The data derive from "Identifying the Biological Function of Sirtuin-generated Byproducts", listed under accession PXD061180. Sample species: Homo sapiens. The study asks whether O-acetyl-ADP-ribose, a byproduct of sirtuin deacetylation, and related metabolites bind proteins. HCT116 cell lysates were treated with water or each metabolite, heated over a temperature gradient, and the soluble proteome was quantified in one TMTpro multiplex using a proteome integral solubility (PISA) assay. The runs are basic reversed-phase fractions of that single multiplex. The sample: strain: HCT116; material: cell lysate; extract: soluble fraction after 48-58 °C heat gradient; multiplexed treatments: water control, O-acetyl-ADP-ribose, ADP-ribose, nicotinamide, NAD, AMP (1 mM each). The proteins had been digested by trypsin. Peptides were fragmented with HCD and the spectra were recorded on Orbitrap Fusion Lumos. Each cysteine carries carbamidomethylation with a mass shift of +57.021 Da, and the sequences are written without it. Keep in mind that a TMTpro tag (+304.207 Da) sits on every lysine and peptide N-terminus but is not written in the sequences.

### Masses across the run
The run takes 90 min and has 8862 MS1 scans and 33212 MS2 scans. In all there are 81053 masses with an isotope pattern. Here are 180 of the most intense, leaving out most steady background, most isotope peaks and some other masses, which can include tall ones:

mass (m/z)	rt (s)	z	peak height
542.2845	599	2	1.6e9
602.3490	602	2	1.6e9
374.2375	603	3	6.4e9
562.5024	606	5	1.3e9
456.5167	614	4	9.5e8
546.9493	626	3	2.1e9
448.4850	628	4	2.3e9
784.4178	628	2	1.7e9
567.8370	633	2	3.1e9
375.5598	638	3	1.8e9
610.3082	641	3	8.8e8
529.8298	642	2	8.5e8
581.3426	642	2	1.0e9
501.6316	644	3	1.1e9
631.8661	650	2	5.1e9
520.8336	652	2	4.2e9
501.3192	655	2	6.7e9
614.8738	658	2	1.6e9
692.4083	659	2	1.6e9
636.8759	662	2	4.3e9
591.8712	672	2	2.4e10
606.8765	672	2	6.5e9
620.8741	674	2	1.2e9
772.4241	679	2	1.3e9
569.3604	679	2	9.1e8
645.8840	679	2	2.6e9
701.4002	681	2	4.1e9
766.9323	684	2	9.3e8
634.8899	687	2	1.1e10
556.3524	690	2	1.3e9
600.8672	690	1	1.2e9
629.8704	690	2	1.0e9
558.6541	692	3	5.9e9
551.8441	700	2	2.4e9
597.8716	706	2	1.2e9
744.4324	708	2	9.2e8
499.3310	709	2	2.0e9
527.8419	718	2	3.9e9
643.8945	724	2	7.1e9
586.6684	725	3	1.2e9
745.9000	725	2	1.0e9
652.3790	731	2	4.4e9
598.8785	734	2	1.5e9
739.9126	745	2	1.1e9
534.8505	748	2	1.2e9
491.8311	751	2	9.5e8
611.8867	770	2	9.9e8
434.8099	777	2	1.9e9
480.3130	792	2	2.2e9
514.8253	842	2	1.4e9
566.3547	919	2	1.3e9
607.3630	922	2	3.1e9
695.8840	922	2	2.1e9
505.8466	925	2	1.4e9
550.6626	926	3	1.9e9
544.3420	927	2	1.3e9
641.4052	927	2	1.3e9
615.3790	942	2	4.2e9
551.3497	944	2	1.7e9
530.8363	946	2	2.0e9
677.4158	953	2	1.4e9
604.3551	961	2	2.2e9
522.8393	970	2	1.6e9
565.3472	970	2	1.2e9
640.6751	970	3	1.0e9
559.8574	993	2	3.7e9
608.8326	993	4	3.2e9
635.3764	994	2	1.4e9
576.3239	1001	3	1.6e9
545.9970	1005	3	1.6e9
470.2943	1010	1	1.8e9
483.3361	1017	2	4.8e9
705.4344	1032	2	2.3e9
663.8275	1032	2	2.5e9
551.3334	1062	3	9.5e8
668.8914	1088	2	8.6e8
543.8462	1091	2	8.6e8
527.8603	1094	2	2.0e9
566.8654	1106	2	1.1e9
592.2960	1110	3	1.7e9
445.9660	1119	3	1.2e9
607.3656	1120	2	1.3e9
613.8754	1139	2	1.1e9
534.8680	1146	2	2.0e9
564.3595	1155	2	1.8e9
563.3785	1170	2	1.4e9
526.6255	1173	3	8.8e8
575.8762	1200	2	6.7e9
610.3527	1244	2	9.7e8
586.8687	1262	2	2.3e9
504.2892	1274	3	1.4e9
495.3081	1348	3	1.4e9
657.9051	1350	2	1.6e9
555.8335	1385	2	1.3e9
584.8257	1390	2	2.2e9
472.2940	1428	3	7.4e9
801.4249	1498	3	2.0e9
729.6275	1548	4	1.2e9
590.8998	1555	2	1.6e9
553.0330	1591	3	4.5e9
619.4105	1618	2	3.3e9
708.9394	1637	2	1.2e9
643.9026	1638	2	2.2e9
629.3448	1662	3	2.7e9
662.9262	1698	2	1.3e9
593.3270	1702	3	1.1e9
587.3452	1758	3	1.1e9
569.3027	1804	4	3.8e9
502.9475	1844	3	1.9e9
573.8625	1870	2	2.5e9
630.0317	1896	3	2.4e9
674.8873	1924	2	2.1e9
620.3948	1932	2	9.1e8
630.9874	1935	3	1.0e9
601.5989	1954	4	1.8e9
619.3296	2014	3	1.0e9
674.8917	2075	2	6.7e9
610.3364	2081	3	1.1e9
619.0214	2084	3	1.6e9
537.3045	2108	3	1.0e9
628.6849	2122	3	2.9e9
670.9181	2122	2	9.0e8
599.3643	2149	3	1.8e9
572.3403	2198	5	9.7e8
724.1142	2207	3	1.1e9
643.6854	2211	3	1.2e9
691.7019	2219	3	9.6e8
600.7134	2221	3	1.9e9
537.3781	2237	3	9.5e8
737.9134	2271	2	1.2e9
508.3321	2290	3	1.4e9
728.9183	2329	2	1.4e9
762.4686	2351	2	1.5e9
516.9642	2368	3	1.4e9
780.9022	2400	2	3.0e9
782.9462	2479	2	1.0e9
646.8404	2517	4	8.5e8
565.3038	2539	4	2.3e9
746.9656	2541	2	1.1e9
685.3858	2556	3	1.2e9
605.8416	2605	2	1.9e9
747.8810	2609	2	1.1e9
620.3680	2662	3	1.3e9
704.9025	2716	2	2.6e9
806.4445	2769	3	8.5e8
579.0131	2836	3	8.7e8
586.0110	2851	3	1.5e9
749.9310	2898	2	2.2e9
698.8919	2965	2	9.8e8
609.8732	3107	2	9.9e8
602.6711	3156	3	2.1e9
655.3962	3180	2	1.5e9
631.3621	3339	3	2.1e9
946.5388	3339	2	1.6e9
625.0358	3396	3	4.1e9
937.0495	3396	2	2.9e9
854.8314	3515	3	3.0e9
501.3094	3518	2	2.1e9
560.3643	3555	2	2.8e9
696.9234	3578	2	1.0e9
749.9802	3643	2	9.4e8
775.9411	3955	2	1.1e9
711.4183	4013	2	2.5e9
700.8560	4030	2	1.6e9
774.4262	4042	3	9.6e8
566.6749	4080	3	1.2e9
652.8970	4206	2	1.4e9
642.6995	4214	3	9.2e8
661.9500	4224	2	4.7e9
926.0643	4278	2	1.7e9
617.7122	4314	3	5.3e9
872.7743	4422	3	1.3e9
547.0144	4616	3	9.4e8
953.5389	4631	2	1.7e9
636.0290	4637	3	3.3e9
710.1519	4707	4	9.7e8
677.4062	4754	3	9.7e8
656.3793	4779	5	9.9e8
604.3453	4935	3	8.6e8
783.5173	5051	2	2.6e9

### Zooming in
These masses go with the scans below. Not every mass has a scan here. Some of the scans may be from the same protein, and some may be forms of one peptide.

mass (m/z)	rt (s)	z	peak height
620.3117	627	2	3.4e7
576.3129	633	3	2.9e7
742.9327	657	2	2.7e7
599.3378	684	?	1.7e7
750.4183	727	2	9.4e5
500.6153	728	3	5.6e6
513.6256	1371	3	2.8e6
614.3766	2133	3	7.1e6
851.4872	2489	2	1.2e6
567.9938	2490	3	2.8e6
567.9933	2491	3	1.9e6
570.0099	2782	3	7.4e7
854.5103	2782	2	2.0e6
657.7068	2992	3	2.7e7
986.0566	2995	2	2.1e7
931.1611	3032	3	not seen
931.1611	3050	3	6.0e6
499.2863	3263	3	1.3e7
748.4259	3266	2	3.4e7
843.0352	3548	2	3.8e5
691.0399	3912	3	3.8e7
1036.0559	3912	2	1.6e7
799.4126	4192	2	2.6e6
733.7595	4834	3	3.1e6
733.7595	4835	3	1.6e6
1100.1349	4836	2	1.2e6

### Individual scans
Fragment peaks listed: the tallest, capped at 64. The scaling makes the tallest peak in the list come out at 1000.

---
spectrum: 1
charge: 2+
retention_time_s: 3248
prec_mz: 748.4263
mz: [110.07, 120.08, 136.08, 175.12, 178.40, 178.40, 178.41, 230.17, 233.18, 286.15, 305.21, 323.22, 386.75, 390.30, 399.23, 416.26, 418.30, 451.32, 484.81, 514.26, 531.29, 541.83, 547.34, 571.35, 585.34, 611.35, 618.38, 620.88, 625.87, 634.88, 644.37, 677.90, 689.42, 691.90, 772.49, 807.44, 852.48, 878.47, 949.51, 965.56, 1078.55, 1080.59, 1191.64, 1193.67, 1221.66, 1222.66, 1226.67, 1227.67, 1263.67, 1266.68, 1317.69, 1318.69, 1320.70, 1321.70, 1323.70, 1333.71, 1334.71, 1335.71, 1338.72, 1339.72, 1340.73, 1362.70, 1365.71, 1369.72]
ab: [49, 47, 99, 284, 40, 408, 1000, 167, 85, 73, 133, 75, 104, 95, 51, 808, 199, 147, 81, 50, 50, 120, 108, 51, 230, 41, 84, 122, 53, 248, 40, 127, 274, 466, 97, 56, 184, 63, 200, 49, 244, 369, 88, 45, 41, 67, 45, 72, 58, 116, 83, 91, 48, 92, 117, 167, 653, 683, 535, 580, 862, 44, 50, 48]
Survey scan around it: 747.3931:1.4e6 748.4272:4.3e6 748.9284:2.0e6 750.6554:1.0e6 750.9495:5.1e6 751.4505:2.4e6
Assignment: LEAAYLDLQR
ID confidence: confident, 99%
From: Tubulin-specific chaperone A (TBCA, O75347)
Peak labels: immonium Y at 136.08, y1 at 175.12, y2-NH3 at 286.15, tag ion at 305.21, a1 at 390.30, y3-NH3 at 399.23, y3 at 416.26, b1 at 418.30, y4-NH3 at 514.26, y4 at 531.29, b2 at 547.34, b3 at 618.38, y5 at 644.37, b4 at 689.42, y6 at 807.44, b5 at 852.48, y7 at 878.47, y8 at 949.51, b6 at 965.56, y9 at 1078.55, b7 at 1080.59, b8 at 1193.67

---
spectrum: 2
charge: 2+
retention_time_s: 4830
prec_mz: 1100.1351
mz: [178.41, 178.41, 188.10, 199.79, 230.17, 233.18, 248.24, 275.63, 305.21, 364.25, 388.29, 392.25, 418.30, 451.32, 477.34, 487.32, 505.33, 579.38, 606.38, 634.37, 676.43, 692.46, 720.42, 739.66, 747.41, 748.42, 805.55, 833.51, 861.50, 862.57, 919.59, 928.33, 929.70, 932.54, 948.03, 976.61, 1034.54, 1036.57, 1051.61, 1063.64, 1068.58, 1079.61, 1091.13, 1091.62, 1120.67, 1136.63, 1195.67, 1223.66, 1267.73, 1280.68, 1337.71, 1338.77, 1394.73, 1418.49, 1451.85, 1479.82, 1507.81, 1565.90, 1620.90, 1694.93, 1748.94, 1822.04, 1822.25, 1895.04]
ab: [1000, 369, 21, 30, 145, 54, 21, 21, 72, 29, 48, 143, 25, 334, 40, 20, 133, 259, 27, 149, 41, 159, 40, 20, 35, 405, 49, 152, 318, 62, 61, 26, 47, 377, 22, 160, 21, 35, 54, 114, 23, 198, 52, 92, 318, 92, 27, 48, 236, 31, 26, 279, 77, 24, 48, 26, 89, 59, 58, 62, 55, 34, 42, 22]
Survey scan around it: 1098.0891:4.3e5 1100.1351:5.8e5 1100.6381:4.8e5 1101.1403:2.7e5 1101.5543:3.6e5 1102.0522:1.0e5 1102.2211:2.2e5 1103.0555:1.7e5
Assignment: SIENIAFGSGGGLLQK
ID confidence: confident, 99%
From: Nicotinamide phosphoribosyltransferase (NAMPT, P43490)
Peak labels: tag ion at 305.21, a1 at 364.25, b1 at 392.25, y1 at 451.32, a2 at 477.34, b2-H2O at 487.32, b2 at 505.33, y2 at 579.38, a3 at 606.38, b3 at 634.37, y3 at 692.46, a4 at 720.42, b4 at 748.42, y4 at 805.55, a5 at 833.51, b5 at 861.50, y5 at 862.57, y6 at 919.59, b6 at 932.54, y7 at 976.61, a7 at 1051.61, y8 at 1063.64, b7 at 1079.61, precursor-H2O++ at 1091.13, precursor-NH3++ at 1091.62, y9 at 1120.67, b8 at 1136.63, a9 at 1195.67, b9 at 1223.66, y10 at 1267.73, b10 at 1280.68, b11 at 1337.71, y11 at 1338.77, b12 at 1394.73, y12 at 1451.85, a13 at 1479.82, b13 at 1507.81, y13 at 1565.90, b14 at 1620.90, y14 at 1694.93, b15 at 1748.94

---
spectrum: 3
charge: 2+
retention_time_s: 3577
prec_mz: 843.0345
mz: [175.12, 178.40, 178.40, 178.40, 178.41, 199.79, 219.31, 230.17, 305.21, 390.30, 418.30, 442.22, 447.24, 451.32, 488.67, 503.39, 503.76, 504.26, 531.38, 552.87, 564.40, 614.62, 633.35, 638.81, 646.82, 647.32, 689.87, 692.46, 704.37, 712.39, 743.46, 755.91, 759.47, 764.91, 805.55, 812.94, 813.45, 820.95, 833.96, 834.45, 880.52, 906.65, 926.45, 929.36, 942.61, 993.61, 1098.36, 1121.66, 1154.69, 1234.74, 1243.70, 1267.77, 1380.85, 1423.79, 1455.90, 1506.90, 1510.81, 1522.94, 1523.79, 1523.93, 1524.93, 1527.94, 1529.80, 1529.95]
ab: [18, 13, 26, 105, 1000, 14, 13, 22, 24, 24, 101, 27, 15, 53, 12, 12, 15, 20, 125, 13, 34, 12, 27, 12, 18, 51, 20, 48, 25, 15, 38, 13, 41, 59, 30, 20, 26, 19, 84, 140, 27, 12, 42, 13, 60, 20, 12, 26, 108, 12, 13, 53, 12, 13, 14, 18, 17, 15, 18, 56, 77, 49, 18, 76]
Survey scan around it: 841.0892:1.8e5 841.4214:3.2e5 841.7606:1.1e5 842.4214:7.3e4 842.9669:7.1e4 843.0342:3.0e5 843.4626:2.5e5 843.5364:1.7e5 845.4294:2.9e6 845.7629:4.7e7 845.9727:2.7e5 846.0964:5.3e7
Assignment: LLPDHLQLK
ID confidence: confident, 99%
From: Homocysteine-responsive endoplasmic reticulum-resident ubiquitin-like domain member 2 protein (HERPUD2, Q9BSE4)
Peak labels: tag ion at 305.21, a1 at 390.30, b1 at 418.30, y1 at 451.32, a2 at 503.39, b2 at 531.38, y2 at 564.40, y3 at 692.46, b4 at 743.46, y4 at 805.55, b5 at 880.52, y5 at 942.61, b6 at 993.61, b7 at 1121.66, y7 at 1154.69, b8 at 1234.74, y8 at 1267.77

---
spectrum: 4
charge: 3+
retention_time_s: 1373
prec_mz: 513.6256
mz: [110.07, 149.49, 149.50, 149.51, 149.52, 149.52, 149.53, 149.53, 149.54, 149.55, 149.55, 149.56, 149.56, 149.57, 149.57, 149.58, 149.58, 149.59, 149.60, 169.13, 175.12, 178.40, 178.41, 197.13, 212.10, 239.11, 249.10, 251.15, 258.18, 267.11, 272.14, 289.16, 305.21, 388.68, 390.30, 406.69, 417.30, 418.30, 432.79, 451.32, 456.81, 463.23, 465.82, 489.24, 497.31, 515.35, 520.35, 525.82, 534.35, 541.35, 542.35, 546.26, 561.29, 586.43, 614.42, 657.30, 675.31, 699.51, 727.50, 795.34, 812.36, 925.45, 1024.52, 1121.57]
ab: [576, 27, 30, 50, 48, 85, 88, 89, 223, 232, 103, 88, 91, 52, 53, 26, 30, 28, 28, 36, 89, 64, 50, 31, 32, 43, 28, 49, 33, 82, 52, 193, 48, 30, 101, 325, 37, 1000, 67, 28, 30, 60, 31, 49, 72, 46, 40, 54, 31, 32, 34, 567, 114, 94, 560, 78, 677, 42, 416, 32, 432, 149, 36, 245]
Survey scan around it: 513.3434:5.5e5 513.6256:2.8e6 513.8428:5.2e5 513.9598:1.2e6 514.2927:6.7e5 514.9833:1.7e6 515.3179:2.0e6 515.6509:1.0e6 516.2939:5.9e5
Assignment: IPVLHEGAENR
ID confidence: confident, 99%
From: BAG family molecular chaperone regulator 3 (BAG3, O95817)
Peak labels: immonium H at 110.07, int(PV-CO) at 169.13, y1 at 175.12, int(PV) at 197.13, int(HE-CO) at 239.11, int(HE-H2O) at 249.10, int(LH) at 251.15, int(HE) at 267.11, y2-NH3 at 272.14, y2 at 289.16, tag ion at 305.21, a1 at 390.30, y7++ at 406.69, b1 at 418.30, b5++ at 432.79, y8++ at 463.23, y4 at 489.24, b6++ at 497.31, b2 at 515.35, b7++ at 525.82, y5 at 546.26, y10++ at 561.29, a3 at 586.43, b3 at 614.42, y6-H2O at 657.30, y6 at 675.31, a4 at 699.51, b4 at 727.50, y7-NH3 at 795.34, y7 at 812.36, y8 at 925.45, y9 at 1024.52, y10 at 1121.57

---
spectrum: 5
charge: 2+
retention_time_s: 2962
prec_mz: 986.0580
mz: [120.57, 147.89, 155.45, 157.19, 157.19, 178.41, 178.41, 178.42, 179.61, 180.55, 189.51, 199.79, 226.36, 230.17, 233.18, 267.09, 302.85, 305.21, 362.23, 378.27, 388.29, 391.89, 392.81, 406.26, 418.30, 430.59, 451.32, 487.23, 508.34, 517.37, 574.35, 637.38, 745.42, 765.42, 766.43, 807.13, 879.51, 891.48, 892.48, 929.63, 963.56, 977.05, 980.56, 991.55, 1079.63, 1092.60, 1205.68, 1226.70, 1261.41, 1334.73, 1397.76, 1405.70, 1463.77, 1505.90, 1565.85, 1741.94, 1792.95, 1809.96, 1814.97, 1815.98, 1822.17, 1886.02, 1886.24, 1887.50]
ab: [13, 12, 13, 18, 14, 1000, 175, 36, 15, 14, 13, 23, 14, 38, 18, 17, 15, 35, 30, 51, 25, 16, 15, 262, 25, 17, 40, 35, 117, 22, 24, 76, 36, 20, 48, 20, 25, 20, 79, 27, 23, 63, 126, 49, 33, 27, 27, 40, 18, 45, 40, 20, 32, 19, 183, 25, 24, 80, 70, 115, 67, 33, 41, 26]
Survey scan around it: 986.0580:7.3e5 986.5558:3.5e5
Assignment: TPAGNFVTLEEGK
ID confidence: confident, 99%
From: Nicotinamide phosphoribosyltransferase (NAMPT, P43490)
Peak labels: tag ion at 305.21, a1 at 378.27, b1 at 406.26, y1 at 451.32, int(PAGNF) at 487.23, y2 at 508.34, b3 at 574.35, y3 at 637.38, b5 at 745.42, y4 at 766.43, y5 at 879.51, b6 at 892.48, a7 at 963.56, precursor-H2O++ at 977.05, y6 at 980.56, b7 at 991.55, y7 at 1079.63, b8 at 1092.60, b9 at 1205.68, y8 at 1226.70, b10 at 1334.73, y10 at 1397.76, b11 at 1463.77, y12 at 1565.85

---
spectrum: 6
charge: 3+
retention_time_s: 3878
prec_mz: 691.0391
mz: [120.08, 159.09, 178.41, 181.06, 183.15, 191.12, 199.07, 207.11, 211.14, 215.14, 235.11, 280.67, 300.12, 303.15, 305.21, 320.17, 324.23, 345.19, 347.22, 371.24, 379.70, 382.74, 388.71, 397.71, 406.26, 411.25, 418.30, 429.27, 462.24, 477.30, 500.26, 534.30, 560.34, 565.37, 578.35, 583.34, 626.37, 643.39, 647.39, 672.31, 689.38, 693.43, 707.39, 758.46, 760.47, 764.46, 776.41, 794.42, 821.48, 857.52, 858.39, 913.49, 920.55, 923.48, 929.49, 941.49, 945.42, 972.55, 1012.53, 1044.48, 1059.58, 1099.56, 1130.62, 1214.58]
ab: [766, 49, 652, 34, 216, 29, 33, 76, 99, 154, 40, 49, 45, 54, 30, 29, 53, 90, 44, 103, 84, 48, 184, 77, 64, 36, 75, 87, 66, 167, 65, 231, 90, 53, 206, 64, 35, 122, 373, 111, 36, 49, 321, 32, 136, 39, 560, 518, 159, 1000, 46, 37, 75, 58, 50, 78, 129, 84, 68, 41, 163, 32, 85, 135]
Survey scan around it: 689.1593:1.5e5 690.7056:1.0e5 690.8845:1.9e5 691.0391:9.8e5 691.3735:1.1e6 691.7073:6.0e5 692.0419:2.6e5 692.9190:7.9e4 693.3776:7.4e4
Assignment: TATESFASDPILYRPV
ID confidence: confident, 99%
From: Pyruvate kinase PKM (PKM, P14618)
Peak labels: immonium F at 120.08, int(PI-CO) at 183.15, int(SF-CO) at 207.11, int(PI) at 211.14, y2 at 215.14, int(SF) at 235.11, int(SDP) at 300.12, tag ion at 305.21, int(YR) at 320.17, int(PIL) at 324.23, y3 at 371.24, b1 at 406.26, y7++ at 429.27, b2 at 477.30, y4 at 534.30, b3-H2O at 560.34, b3 at 578.35, int(PILYR) at 643.39, y5 at 647.39, b4-H2O at 689.38, b4 at 707.39, y6 at 760.47, b5-H2O at 776.41, b5 at 794.42, y7 at 857.52, a6 at 913.49, b6-H2O at 923.48, b6 at 941.49, y8 at 972.55, b7 at 1012.53, y9 at 1059.58, b8 at 1099.56, y10 at 1130.62, b9 at 1214.58

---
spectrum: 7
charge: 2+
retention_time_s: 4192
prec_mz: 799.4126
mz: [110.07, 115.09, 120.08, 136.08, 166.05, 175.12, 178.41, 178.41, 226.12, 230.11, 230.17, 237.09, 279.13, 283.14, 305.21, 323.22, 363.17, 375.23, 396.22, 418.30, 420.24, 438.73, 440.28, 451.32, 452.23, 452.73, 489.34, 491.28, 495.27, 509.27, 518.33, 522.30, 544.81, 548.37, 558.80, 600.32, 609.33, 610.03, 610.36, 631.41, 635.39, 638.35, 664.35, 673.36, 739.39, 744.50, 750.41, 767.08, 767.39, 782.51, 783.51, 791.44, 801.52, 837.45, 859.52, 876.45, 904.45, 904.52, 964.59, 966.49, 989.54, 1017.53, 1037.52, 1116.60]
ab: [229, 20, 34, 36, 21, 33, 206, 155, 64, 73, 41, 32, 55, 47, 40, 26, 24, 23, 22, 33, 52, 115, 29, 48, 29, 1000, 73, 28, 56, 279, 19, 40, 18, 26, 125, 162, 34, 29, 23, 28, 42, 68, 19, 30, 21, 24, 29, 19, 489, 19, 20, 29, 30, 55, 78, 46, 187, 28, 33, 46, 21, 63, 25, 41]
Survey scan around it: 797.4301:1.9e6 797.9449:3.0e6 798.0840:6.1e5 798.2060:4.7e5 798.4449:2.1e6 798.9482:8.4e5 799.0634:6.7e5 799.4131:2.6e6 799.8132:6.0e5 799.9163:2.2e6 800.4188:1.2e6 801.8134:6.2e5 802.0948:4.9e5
Assignment: DAFEHIVTQFS
ID confidence: confident, 99%
From: Nicotinamide phosphoribosyltransferase (NAMPT, P43490)
Peak labels: immonium H at 110.07, immonium F at 120.08, int(TQ) at 230.11, tag ion at 305.21, y3-H2O at 363.17, b1 at 420.24, b5++ at 452.73, b2 at 491.28, b6++ at 509.27, b7++ at 558.80, b8-H2O++ at 600.32, b8++ at 609.33, a3 at 610.36, b3 at 638.35, b9-H2O++ at 664.35, b9++ at 673.36, a4 at 739.39, b4 at 767.39, a5 at 876.45, b5 at 904.45, a6 at 989.54, b6 at 1017.53, b7 at 1116.60

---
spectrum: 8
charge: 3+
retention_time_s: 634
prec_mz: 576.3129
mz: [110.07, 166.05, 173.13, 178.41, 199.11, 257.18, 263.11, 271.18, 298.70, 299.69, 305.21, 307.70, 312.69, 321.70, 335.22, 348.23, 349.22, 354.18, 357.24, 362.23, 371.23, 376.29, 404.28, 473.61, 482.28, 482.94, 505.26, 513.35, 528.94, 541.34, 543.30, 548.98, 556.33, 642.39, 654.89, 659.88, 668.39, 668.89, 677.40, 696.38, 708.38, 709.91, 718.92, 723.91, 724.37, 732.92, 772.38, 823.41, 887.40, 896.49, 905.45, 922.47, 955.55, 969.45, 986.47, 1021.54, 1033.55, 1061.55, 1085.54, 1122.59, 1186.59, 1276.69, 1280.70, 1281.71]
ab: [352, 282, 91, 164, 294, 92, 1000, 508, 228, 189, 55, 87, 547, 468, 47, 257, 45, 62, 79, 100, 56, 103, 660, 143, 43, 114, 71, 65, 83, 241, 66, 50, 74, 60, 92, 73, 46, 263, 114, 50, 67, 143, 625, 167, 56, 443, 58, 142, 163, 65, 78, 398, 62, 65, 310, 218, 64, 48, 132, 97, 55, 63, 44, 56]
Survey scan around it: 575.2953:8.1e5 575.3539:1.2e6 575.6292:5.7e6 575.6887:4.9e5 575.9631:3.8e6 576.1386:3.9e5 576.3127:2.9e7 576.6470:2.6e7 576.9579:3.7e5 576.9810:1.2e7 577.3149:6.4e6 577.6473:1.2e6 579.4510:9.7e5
Assignment: VHTVVDRPQQPM[Oxidation]
ID confidence: confident, 98%
From: BAG family molecular chaperone regulator 3 (BAG3, O95817)
Peak labels: immonium H at 110.07, y1 at 166.05, y2-CH4SO at 199.11, y2 at 263.11, b2++ at 271.18, tag ion at 305.21, b3-H2O++ at 312.69, b3++ at 321.70, int(PQQ) at 354.18, b4-H2O++ at 362.23, b4++ at 371.23, a1 at 376.29, b1 at 404.28, a2 at 513.35, b2 at 541.34, b7++ at 556.33, b3 at 642.39, b9-H2O++ at 659.88, b9++ at 668.89, y6-CH4SO at 708.38, b10-H2O++ at 723.91, b10++ at 732.92, y6 at 772.38, y7-CH4SO at 823.41, y7 at 887.40, y8-CH4SO at 922.47, b6 at 955.55, y8-NH3 at 969.45, y8 at 986.47, y9-CH4SO at 1021.54, y9 at 1085.54, y10-CH4SO at 1122.59, y10 at 1186.59

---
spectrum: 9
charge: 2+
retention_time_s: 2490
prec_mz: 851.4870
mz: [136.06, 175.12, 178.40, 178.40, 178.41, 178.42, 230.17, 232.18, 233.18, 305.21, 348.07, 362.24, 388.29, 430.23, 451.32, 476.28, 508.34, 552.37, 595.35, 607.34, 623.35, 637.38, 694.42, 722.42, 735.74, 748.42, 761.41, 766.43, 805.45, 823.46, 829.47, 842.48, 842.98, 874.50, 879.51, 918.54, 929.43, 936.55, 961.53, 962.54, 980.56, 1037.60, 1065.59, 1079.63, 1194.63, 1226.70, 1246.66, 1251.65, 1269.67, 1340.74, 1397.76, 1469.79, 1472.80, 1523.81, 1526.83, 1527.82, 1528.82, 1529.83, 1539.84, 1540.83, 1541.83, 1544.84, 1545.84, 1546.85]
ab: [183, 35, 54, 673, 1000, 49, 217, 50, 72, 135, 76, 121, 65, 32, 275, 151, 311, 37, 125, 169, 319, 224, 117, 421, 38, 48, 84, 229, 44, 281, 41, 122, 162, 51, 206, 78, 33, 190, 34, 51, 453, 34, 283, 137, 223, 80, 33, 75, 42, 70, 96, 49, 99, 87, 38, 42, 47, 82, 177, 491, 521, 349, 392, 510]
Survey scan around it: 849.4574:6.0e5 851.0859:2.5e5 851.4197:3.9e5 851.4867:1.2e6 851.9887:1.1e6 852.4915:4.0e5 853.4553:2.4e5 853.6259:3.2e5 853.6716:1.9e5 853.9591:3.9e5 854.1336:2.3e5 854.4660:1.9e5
Compared with scan 5, the neutral mass is about 269.14 Da lighter. Recurring here: that scan's y1, y2, y3, y4, y5, y6, y7 and y8. Shifted by that mass: that scan's b5 to 476.28 (b2 here), b6 to 623.35 (b3 here), b7 to 722.42 (b4 here), b8 to 823.46 (b5 here), b9 to 936.55 (b6 here).
Assignment: GNFVTLEEGK
ID confidence: confident, 99%
From: Nicotinamide phosphoribosyltransferase (NAMPT, P43490)
Peak labels: tag ion at 305.21, b1 at 362.24, y1 at 451.32, b2 at 476.28, y2 at 508.34, a3 at 595.35, b3 at 623.35, y3 at 637.38, a4 at 694.42, b4 at 722.42, y4-H2O at 748.42, y4 at 766.43, b5-H2O at 805.45, b5 at 823.46, precursor-H2O++ at 842.48, precursor-NH3++ at 842.98, y5 at 879.51, b6-H2O at 918.54, b6 at 936.55, y6-H2O at 962.54, y6 at 980.56, a7 at 1037.60, b7 at 1065.59, y7 at 1079.63, b8 at 1194.63, y8 at 1226.70, b9 at 1251.65, y9 at 1340.74

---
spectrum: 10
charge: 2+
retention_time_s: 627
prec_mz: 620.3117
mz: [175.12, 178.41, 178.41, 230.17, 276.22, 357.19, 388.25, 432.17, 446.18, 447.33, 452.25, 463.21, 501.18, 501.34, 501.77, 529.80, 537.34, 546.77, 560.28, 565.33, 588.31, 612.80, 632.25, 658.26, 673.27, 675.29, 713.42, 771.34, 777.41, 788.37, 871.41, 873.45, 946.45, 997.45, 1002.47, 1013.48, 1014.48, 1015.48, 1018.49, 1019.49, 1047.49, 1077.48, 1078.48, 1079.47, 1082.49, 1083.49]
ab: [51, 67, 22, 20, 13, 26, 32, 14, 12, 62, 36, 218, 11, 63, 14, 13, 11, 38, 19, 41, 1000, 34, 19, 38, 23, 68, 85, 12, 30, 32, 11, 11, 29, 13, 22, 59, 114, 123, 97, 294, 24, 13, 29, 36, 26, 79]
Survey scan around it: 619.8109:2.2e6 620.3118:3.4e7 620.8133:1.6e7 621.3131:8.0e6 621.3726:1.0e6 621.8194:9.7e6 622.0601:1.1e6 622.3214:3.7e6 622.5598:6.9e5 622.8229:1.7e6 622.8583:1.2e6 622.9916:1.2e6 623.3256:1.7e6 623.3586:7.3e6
Assignment: M[Oxidation]IPDCQR
ID confidence: confident, 98%
From: Tubulin-specific chaperone A (TBCA, O75347)
Peak labels: y1 at 175.12, y3-NH3 at 446.18, b1 at 452.25, y3 at 463.21, b2-CH4SO at 501.34, a2 at 537.34, b2 at 565.33, precursor-CH4SO++ at 588.31, y5-NH3 at 658.26, y5 at 675.29, b4-CH4SO at 713.42, y6-NH3 at 771.34, b4 at 777.41, y6 at 788.37, b5-CH4SO at 873.45, b6-H2O at 1047.49

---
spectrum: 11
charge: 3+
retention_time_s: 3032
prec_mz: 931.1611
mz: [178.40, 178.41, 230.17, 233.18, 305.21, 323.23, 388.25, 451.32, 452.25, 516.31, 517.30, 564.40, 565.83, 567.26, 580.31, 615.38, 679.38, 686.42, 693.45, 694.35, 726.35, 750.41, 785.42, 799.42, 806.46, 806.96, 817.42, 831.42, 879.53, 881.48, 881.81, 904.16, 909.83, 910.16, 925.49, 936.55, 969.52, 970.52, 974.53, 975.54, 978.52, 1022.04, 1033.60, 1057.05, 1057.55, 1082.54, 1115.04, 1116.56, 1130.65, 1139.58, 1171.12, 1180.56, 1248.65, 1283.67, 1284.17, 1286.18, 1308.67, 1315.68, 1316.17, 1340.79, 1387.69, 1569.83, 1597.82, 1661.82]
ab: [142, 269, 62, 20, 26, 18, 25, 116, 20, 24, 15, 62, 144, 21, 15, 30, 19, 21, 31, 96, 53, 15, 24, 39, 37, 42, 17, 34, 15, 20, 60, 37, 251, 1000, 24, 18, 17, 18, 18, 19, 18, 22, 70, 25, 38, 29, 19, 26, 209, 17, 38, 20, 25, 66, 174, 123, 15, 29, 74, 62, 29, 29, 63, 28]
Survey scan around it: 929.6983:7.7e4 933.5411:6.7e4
Assignment: M[Oxidation]QVASGNGDRDPLPPGWEIK
ID confidence: confident, 99%
From: BAG family molecular chaperone regulator 3 (BAG3, O95817)
Peak labels: tag ion at 305.21, y1 at 451.32, b1 at 452.25, b2-CH4SO at 516.31, y6++ at 517.30, y2 at 564.40, y7++ at 565.83, int(PPGWE) at 567.26, b2 at 580.31, b3-CH4SO at 615.38, b3 at 679.38, b4-CH4SO at 686.42, y3 at 693.45, b11++ at 726.35, b4 at 750.41, y11++ at 806.46, y11++ 13C at 806.96, b13++ at 831.42, y4 at 879.53, precursor-CH4SO+++ at 909.83, precursor-NH3+++ at 925.49, y5 at 936.55, y6 at 1033.60, y17++ at 1057.05, y17++ 13C at 1057.55, b9-CH4SO at 1116.56, y7 at 1130.65, b9 at 1180.56, y9 at 1340.79, b11-CH4SO at 1387.69, b13-CH4SO at 1597.82, b13 at 1661.82

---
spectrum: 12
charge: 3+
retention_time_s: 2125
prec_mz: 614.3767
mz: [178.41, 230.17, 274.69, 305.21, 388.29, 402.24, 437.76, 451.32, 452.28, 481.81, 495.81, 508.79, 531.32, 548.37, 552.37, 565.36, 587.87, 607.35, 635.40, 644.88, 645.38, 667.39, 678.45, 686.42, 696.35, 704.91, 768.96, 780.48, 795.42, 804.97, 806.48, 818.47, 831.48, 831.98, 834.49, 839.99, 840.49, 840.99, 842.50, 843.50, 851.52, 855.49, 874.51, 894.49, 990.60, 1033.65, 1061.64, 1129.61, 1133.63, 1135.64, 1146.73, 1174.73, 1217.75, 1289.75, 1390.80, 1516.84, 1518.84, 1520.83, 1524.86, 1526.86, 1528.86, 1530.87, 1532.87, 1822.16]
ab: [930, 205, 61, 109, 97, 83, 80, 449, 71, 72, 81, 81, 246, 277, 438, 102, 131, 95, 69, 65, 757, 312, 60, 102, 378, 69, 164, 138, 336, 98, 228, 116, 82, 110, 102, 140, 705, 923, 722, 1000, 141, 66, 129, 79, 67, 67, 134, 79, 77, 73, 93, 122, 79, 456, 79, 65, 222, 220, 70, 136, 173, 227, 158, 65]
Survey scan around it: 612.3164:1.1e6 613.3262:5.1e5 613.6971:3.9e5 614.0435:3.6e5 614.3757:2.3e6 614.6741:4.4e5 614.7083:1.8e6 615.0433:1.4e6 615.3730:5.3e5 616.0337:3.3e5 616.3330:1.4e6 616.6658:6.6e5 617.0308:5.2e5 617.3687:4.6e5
Assignment: YRPVAVALDTK
ID confidence: confident, 99%
From: Pyruvate kinase PKM (PKM, P14618)
Peak labels: tag ion at 305.21, b4-NH3++ at 402.24, b5-NH3++ at 437.76, y1 at 451.32, b6++ at 495.81, b7++ at 531.32, y2 at 552.37, b8++ at 587.87, b2-NH3 at 607.35, b9++ at 645.38, y3 at 667.39, y4 at 780.48, y5-NH3 at 834.49, y5 at 851.52, b5-NH3 at 874.51, b6 at 990.60, a7 at 1033.65, b7 at 1061.64, a8 at 1146.73, b8 at 1174.73, y9 at 1217.75, b9 at 1289.75, b10 at 1390.80

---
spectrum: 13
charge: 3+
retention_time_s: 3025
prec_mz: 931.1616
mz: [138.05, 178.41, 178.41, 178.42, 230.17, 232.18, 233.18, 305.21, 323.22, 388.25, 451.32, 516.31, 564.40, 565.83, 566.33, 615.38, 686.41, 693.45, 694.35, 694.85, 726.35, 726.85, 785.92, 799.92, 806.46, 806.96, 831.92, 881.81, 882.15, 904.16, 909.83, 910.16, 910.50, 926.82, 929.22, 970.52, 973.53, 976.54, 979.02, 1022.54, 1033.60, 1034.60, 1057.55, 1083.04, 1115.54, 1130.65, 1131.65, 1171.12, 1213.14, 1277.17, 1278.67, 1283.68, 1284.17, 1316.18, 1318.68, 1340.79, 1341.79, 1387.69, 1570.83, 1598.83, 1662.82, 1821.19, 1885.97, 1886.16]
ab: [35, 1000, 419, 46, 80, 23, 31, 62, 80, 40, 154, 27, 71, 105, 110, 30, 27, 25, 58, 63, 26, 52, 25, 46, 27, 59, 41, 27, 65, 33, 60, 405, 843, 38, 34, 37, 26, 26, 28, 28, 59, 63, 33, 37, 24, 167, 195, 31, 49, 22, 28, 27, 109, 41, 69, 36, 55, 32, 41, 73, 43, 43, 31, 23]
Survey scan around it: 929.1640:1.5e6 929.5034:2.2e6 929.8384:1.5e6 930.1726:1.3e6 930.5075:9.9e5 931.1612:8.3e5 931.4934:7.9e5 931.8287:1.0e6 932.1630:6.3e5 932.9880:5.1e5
Same precursor as scan 11 and at about the same time. The peaks in common include scan 11's y1, y2, y3, y6, y7, y7++, y9 and y11++.
Assignment: M[Oxidation]QVASGNGDRDPLPPGWEIK
ID confidence: probable, 90%
From: BAG family molecular chaperone regulator 3 (BAG3, O95817)
Peak labels: tag ion at 305.21, y1 at 451.32, b2-CH4SO at 516.31, y2 at 564.40, y7++ at 565.83, y7++ 13C at 566.33, b3-CH4SO at 615.38, b4-CH4SO at 686.41, y3 at 693.45, b11++ at 726.35, y11++ at 806.46, precursor-CH4SO+++ at 909.83, y6 at 1033.60, y6 13C at 1034.60, y7 at 1130.65, y7 13C at 1131.65, y9 at 1340.79, y9 13C at 1341.79, b11-CH4SO at 1387.69

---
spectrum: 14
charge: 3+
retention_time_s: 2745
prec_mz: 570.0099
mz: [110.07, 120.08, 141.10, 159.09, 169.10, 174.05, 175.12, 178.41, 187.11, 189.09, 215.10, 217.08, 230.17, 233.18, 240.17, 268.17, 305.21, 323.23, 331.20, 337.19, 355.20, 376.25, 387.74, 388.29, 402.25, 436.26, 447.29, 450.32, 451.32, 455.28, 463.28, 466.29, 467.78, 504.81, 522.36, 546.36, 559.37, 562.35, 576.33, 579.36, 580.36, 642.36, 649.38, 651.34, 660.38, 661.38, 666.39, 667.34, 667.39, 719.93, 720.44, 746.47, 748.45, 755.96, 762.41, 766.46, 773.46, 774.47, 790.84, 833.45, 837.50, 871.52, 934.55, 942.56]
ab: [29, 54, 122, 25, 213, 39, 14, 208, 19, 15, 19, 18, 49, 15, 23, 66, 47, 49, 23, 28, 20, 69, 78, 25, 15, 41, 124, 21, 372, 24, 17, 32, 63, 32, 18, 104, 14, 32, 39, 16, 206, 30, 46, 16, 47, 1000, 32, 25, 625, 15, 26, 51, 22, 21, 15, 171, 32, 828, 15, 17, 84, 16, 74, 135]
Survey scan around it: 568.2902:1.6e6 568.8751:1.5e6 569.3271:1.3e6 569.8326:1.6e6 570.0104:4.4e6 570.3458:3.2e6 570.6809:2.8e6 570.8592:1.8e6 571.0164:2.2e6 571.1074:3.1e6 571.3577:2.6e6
Assignment: AAVDLPAVSEK
ID confidence: confident, 99%
From: Pyruvate kinase PKM (PKM, P14618)
Peak labels: int(PA-CO) at 141.10, int(PA) at 169.10, int(VS) at 187.11, int(SE-CO) at 189.09, int(VD) at 215.10, int(SE) at 217.08, int(PAV) at 268.17, tag ion at 305.21, int(PAVS) at 355.20, b1 at 376.25, b2 at 447.29, y1 at 451.32, y6++ at 467.78, b3 at 546.36, y2-H2O at 562.35, y2 at 580.36, y3-H2O at 649.38, b4 at 661.38, y3 at 667.39, a5 at 746.47, y4-H2O at 748.45, y4 at 766.46, b5 at 774.47, y5 at 837.50, b6 at 871.52, y6 at 934.55, b7 at 942.56

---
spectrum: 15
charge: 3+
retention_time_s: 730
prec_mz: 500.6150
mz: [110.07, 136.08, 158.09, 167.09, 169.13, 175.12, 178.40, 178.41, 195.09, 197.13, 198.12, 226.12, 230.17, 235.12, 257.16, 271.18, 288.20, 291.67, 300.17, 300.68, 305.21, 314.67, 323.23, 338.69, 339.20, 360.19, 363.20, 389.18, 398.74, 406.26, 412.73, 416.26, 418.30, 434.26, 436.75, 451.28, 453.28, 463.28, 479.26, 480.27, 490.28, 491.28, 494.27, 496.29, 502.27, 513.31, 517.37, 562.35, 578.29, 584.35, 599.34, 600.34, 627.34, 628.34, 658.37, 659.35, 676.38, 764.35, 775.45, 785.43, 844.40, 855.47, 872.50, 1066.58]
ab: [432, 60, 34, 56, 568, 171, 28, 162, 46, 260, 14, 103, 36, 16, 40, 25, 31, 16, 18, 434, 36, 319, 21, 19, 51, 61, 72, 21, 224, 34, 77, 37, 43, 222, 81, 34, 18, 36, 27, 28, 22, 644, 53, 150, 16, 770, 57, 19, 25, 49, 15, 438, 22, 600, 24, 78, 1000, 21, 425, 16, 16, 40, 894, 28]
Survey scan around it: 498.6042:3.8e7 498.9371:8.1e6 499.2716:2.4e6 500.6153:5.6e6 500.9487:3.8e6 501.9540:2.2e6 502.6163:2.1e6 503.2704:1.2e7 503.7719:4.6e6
Assignment: EGHPVYPQLR
ID confidence: confident, 99%
From: BAG family molecular chaperone regulator 3 (BAG3, O95817)
Peak labels: immonium H at 110.07, immonium Y at 136.08, y1-NH3 at 158.09, int(GH-CO) at 167.09, int(PV-CO) at 169.13, y1 at 175.12, int(GH) at 195.09, int(PV) at 197.13, int(PQ-CO) at 198.12, int(PQ) at 226.12, int(HP) at 235.12, y4++ at 257.16, y2-NH3 at 271.18, y2 at 288.20, tag ion at 305.21, b3++ at 314.67, y5++ at 338.69, int(PQL) at 339.20, int(PVY) at 360.19, b4++ at 363.20, int(YPQ) at 389.18, a1 at 406.26, b5++ at 412.73, y3 at 416.26, b1 at 434.26, y7++ at 436.75, a2 at 463.28, b2 at 491.28, b6++ at 494.27, y4-NH3 at 496.29, int(YPQL) at 502.27, y4 at 513.31, a3 at 600.34, b3 at 628.34, y5-NH3 at 659.35, y5 at 676.38, y6 at 775.45, y7-NH3 at 855.47, y7 at 872.50, y9 at 1066.58

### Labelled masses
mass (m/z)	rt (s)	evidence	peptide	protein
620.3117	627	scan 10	M[Oxidation]IPDCQR	TBCA
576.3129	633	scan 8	VHTVVDRPQQPM[Oxidation]	BAG3
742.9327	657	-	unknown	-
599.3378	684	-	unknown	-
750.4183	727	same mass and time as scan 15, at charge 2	EGHPVYPQLR	BAG3
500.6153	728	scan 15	EGHPVYPQLR	BAG3
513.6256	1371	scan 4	IPVLHEGAENR	BAG3
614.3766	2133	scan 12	YRPVAVALDTK	PKM
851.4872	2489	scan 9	GNFVTLEEGK	NAMPT
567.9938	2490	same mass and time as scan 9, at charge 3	GNFVTLEEGK	NAMPT
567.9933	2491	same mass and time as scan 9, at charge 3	GNFVTLEEGK	NAMPT
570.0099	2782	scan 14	AAVDLPAVSEK	PKM
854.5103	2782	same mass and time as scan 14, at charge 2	AAVDLPAVSEK	PKM
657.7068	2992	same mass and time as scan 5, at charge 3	TPAGNFVTLEEGK	NAMPT
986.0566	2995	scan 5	TPAGNFVTLEEGK	NAMPT
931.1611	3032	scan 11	M[Oxidation]QVASGNGDRDPLPPGWEIK	BAG3
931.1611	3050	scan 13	M[Oxidation]QVASGNGDRDPLPPGWEIK	BAG3
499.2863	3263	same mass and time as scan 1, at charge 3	LEAAYLDLQR	TBCA
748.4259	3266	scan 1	LEAAYLDLQR	TBCA
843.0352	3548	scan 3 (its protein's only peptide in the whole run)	LLPDHLQLK	HERPUD2 (rests on one peptide)
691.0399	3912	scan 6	TATESFASDPILYRPV	PKM
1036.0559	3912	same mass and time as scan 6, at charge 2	TATESFASDPILYRPV	PKM
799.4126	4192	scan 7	DAFEHIVTQFS	NAMPT
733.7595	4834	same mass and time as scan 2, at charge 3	SIENIAFGSGGGLLQK	NAMPT
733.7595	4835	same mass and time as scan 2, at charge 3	SIENIAFGSGGGLLQK	NAMPT
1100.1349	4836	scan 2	SIENIAFGSGGGLLQK	NAMPT

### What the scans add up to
- Scans 1 and 10: 2 peptides of Tubulin-specific chaperone A (TBCA, O75347). These scans cover residues 63-69 and 71-80 of its 108 residues.
- Scans 2, 5, 7 and 9: 4 peptides of Nicotinamide phosphoribosyltransferase (NAMPT, P43490). These scans cover residues 260-270, 374-389 and 435-447 of its 491 residues.
- Scans 4, 8, 11, 13 and 15: 4 peptides of BAG family molecular chaperone regulator 3 (BAG3, O95817). These scans cover residues 10-29, 81-90, 96-106 and 295-306 of its 575 residues.
- Scans 6, 12 and 14: 3 peptides of Pyruvate kinase PKM (PKM, P14618). These scans cover residues 93-115 and 214-224 of its 531 residues.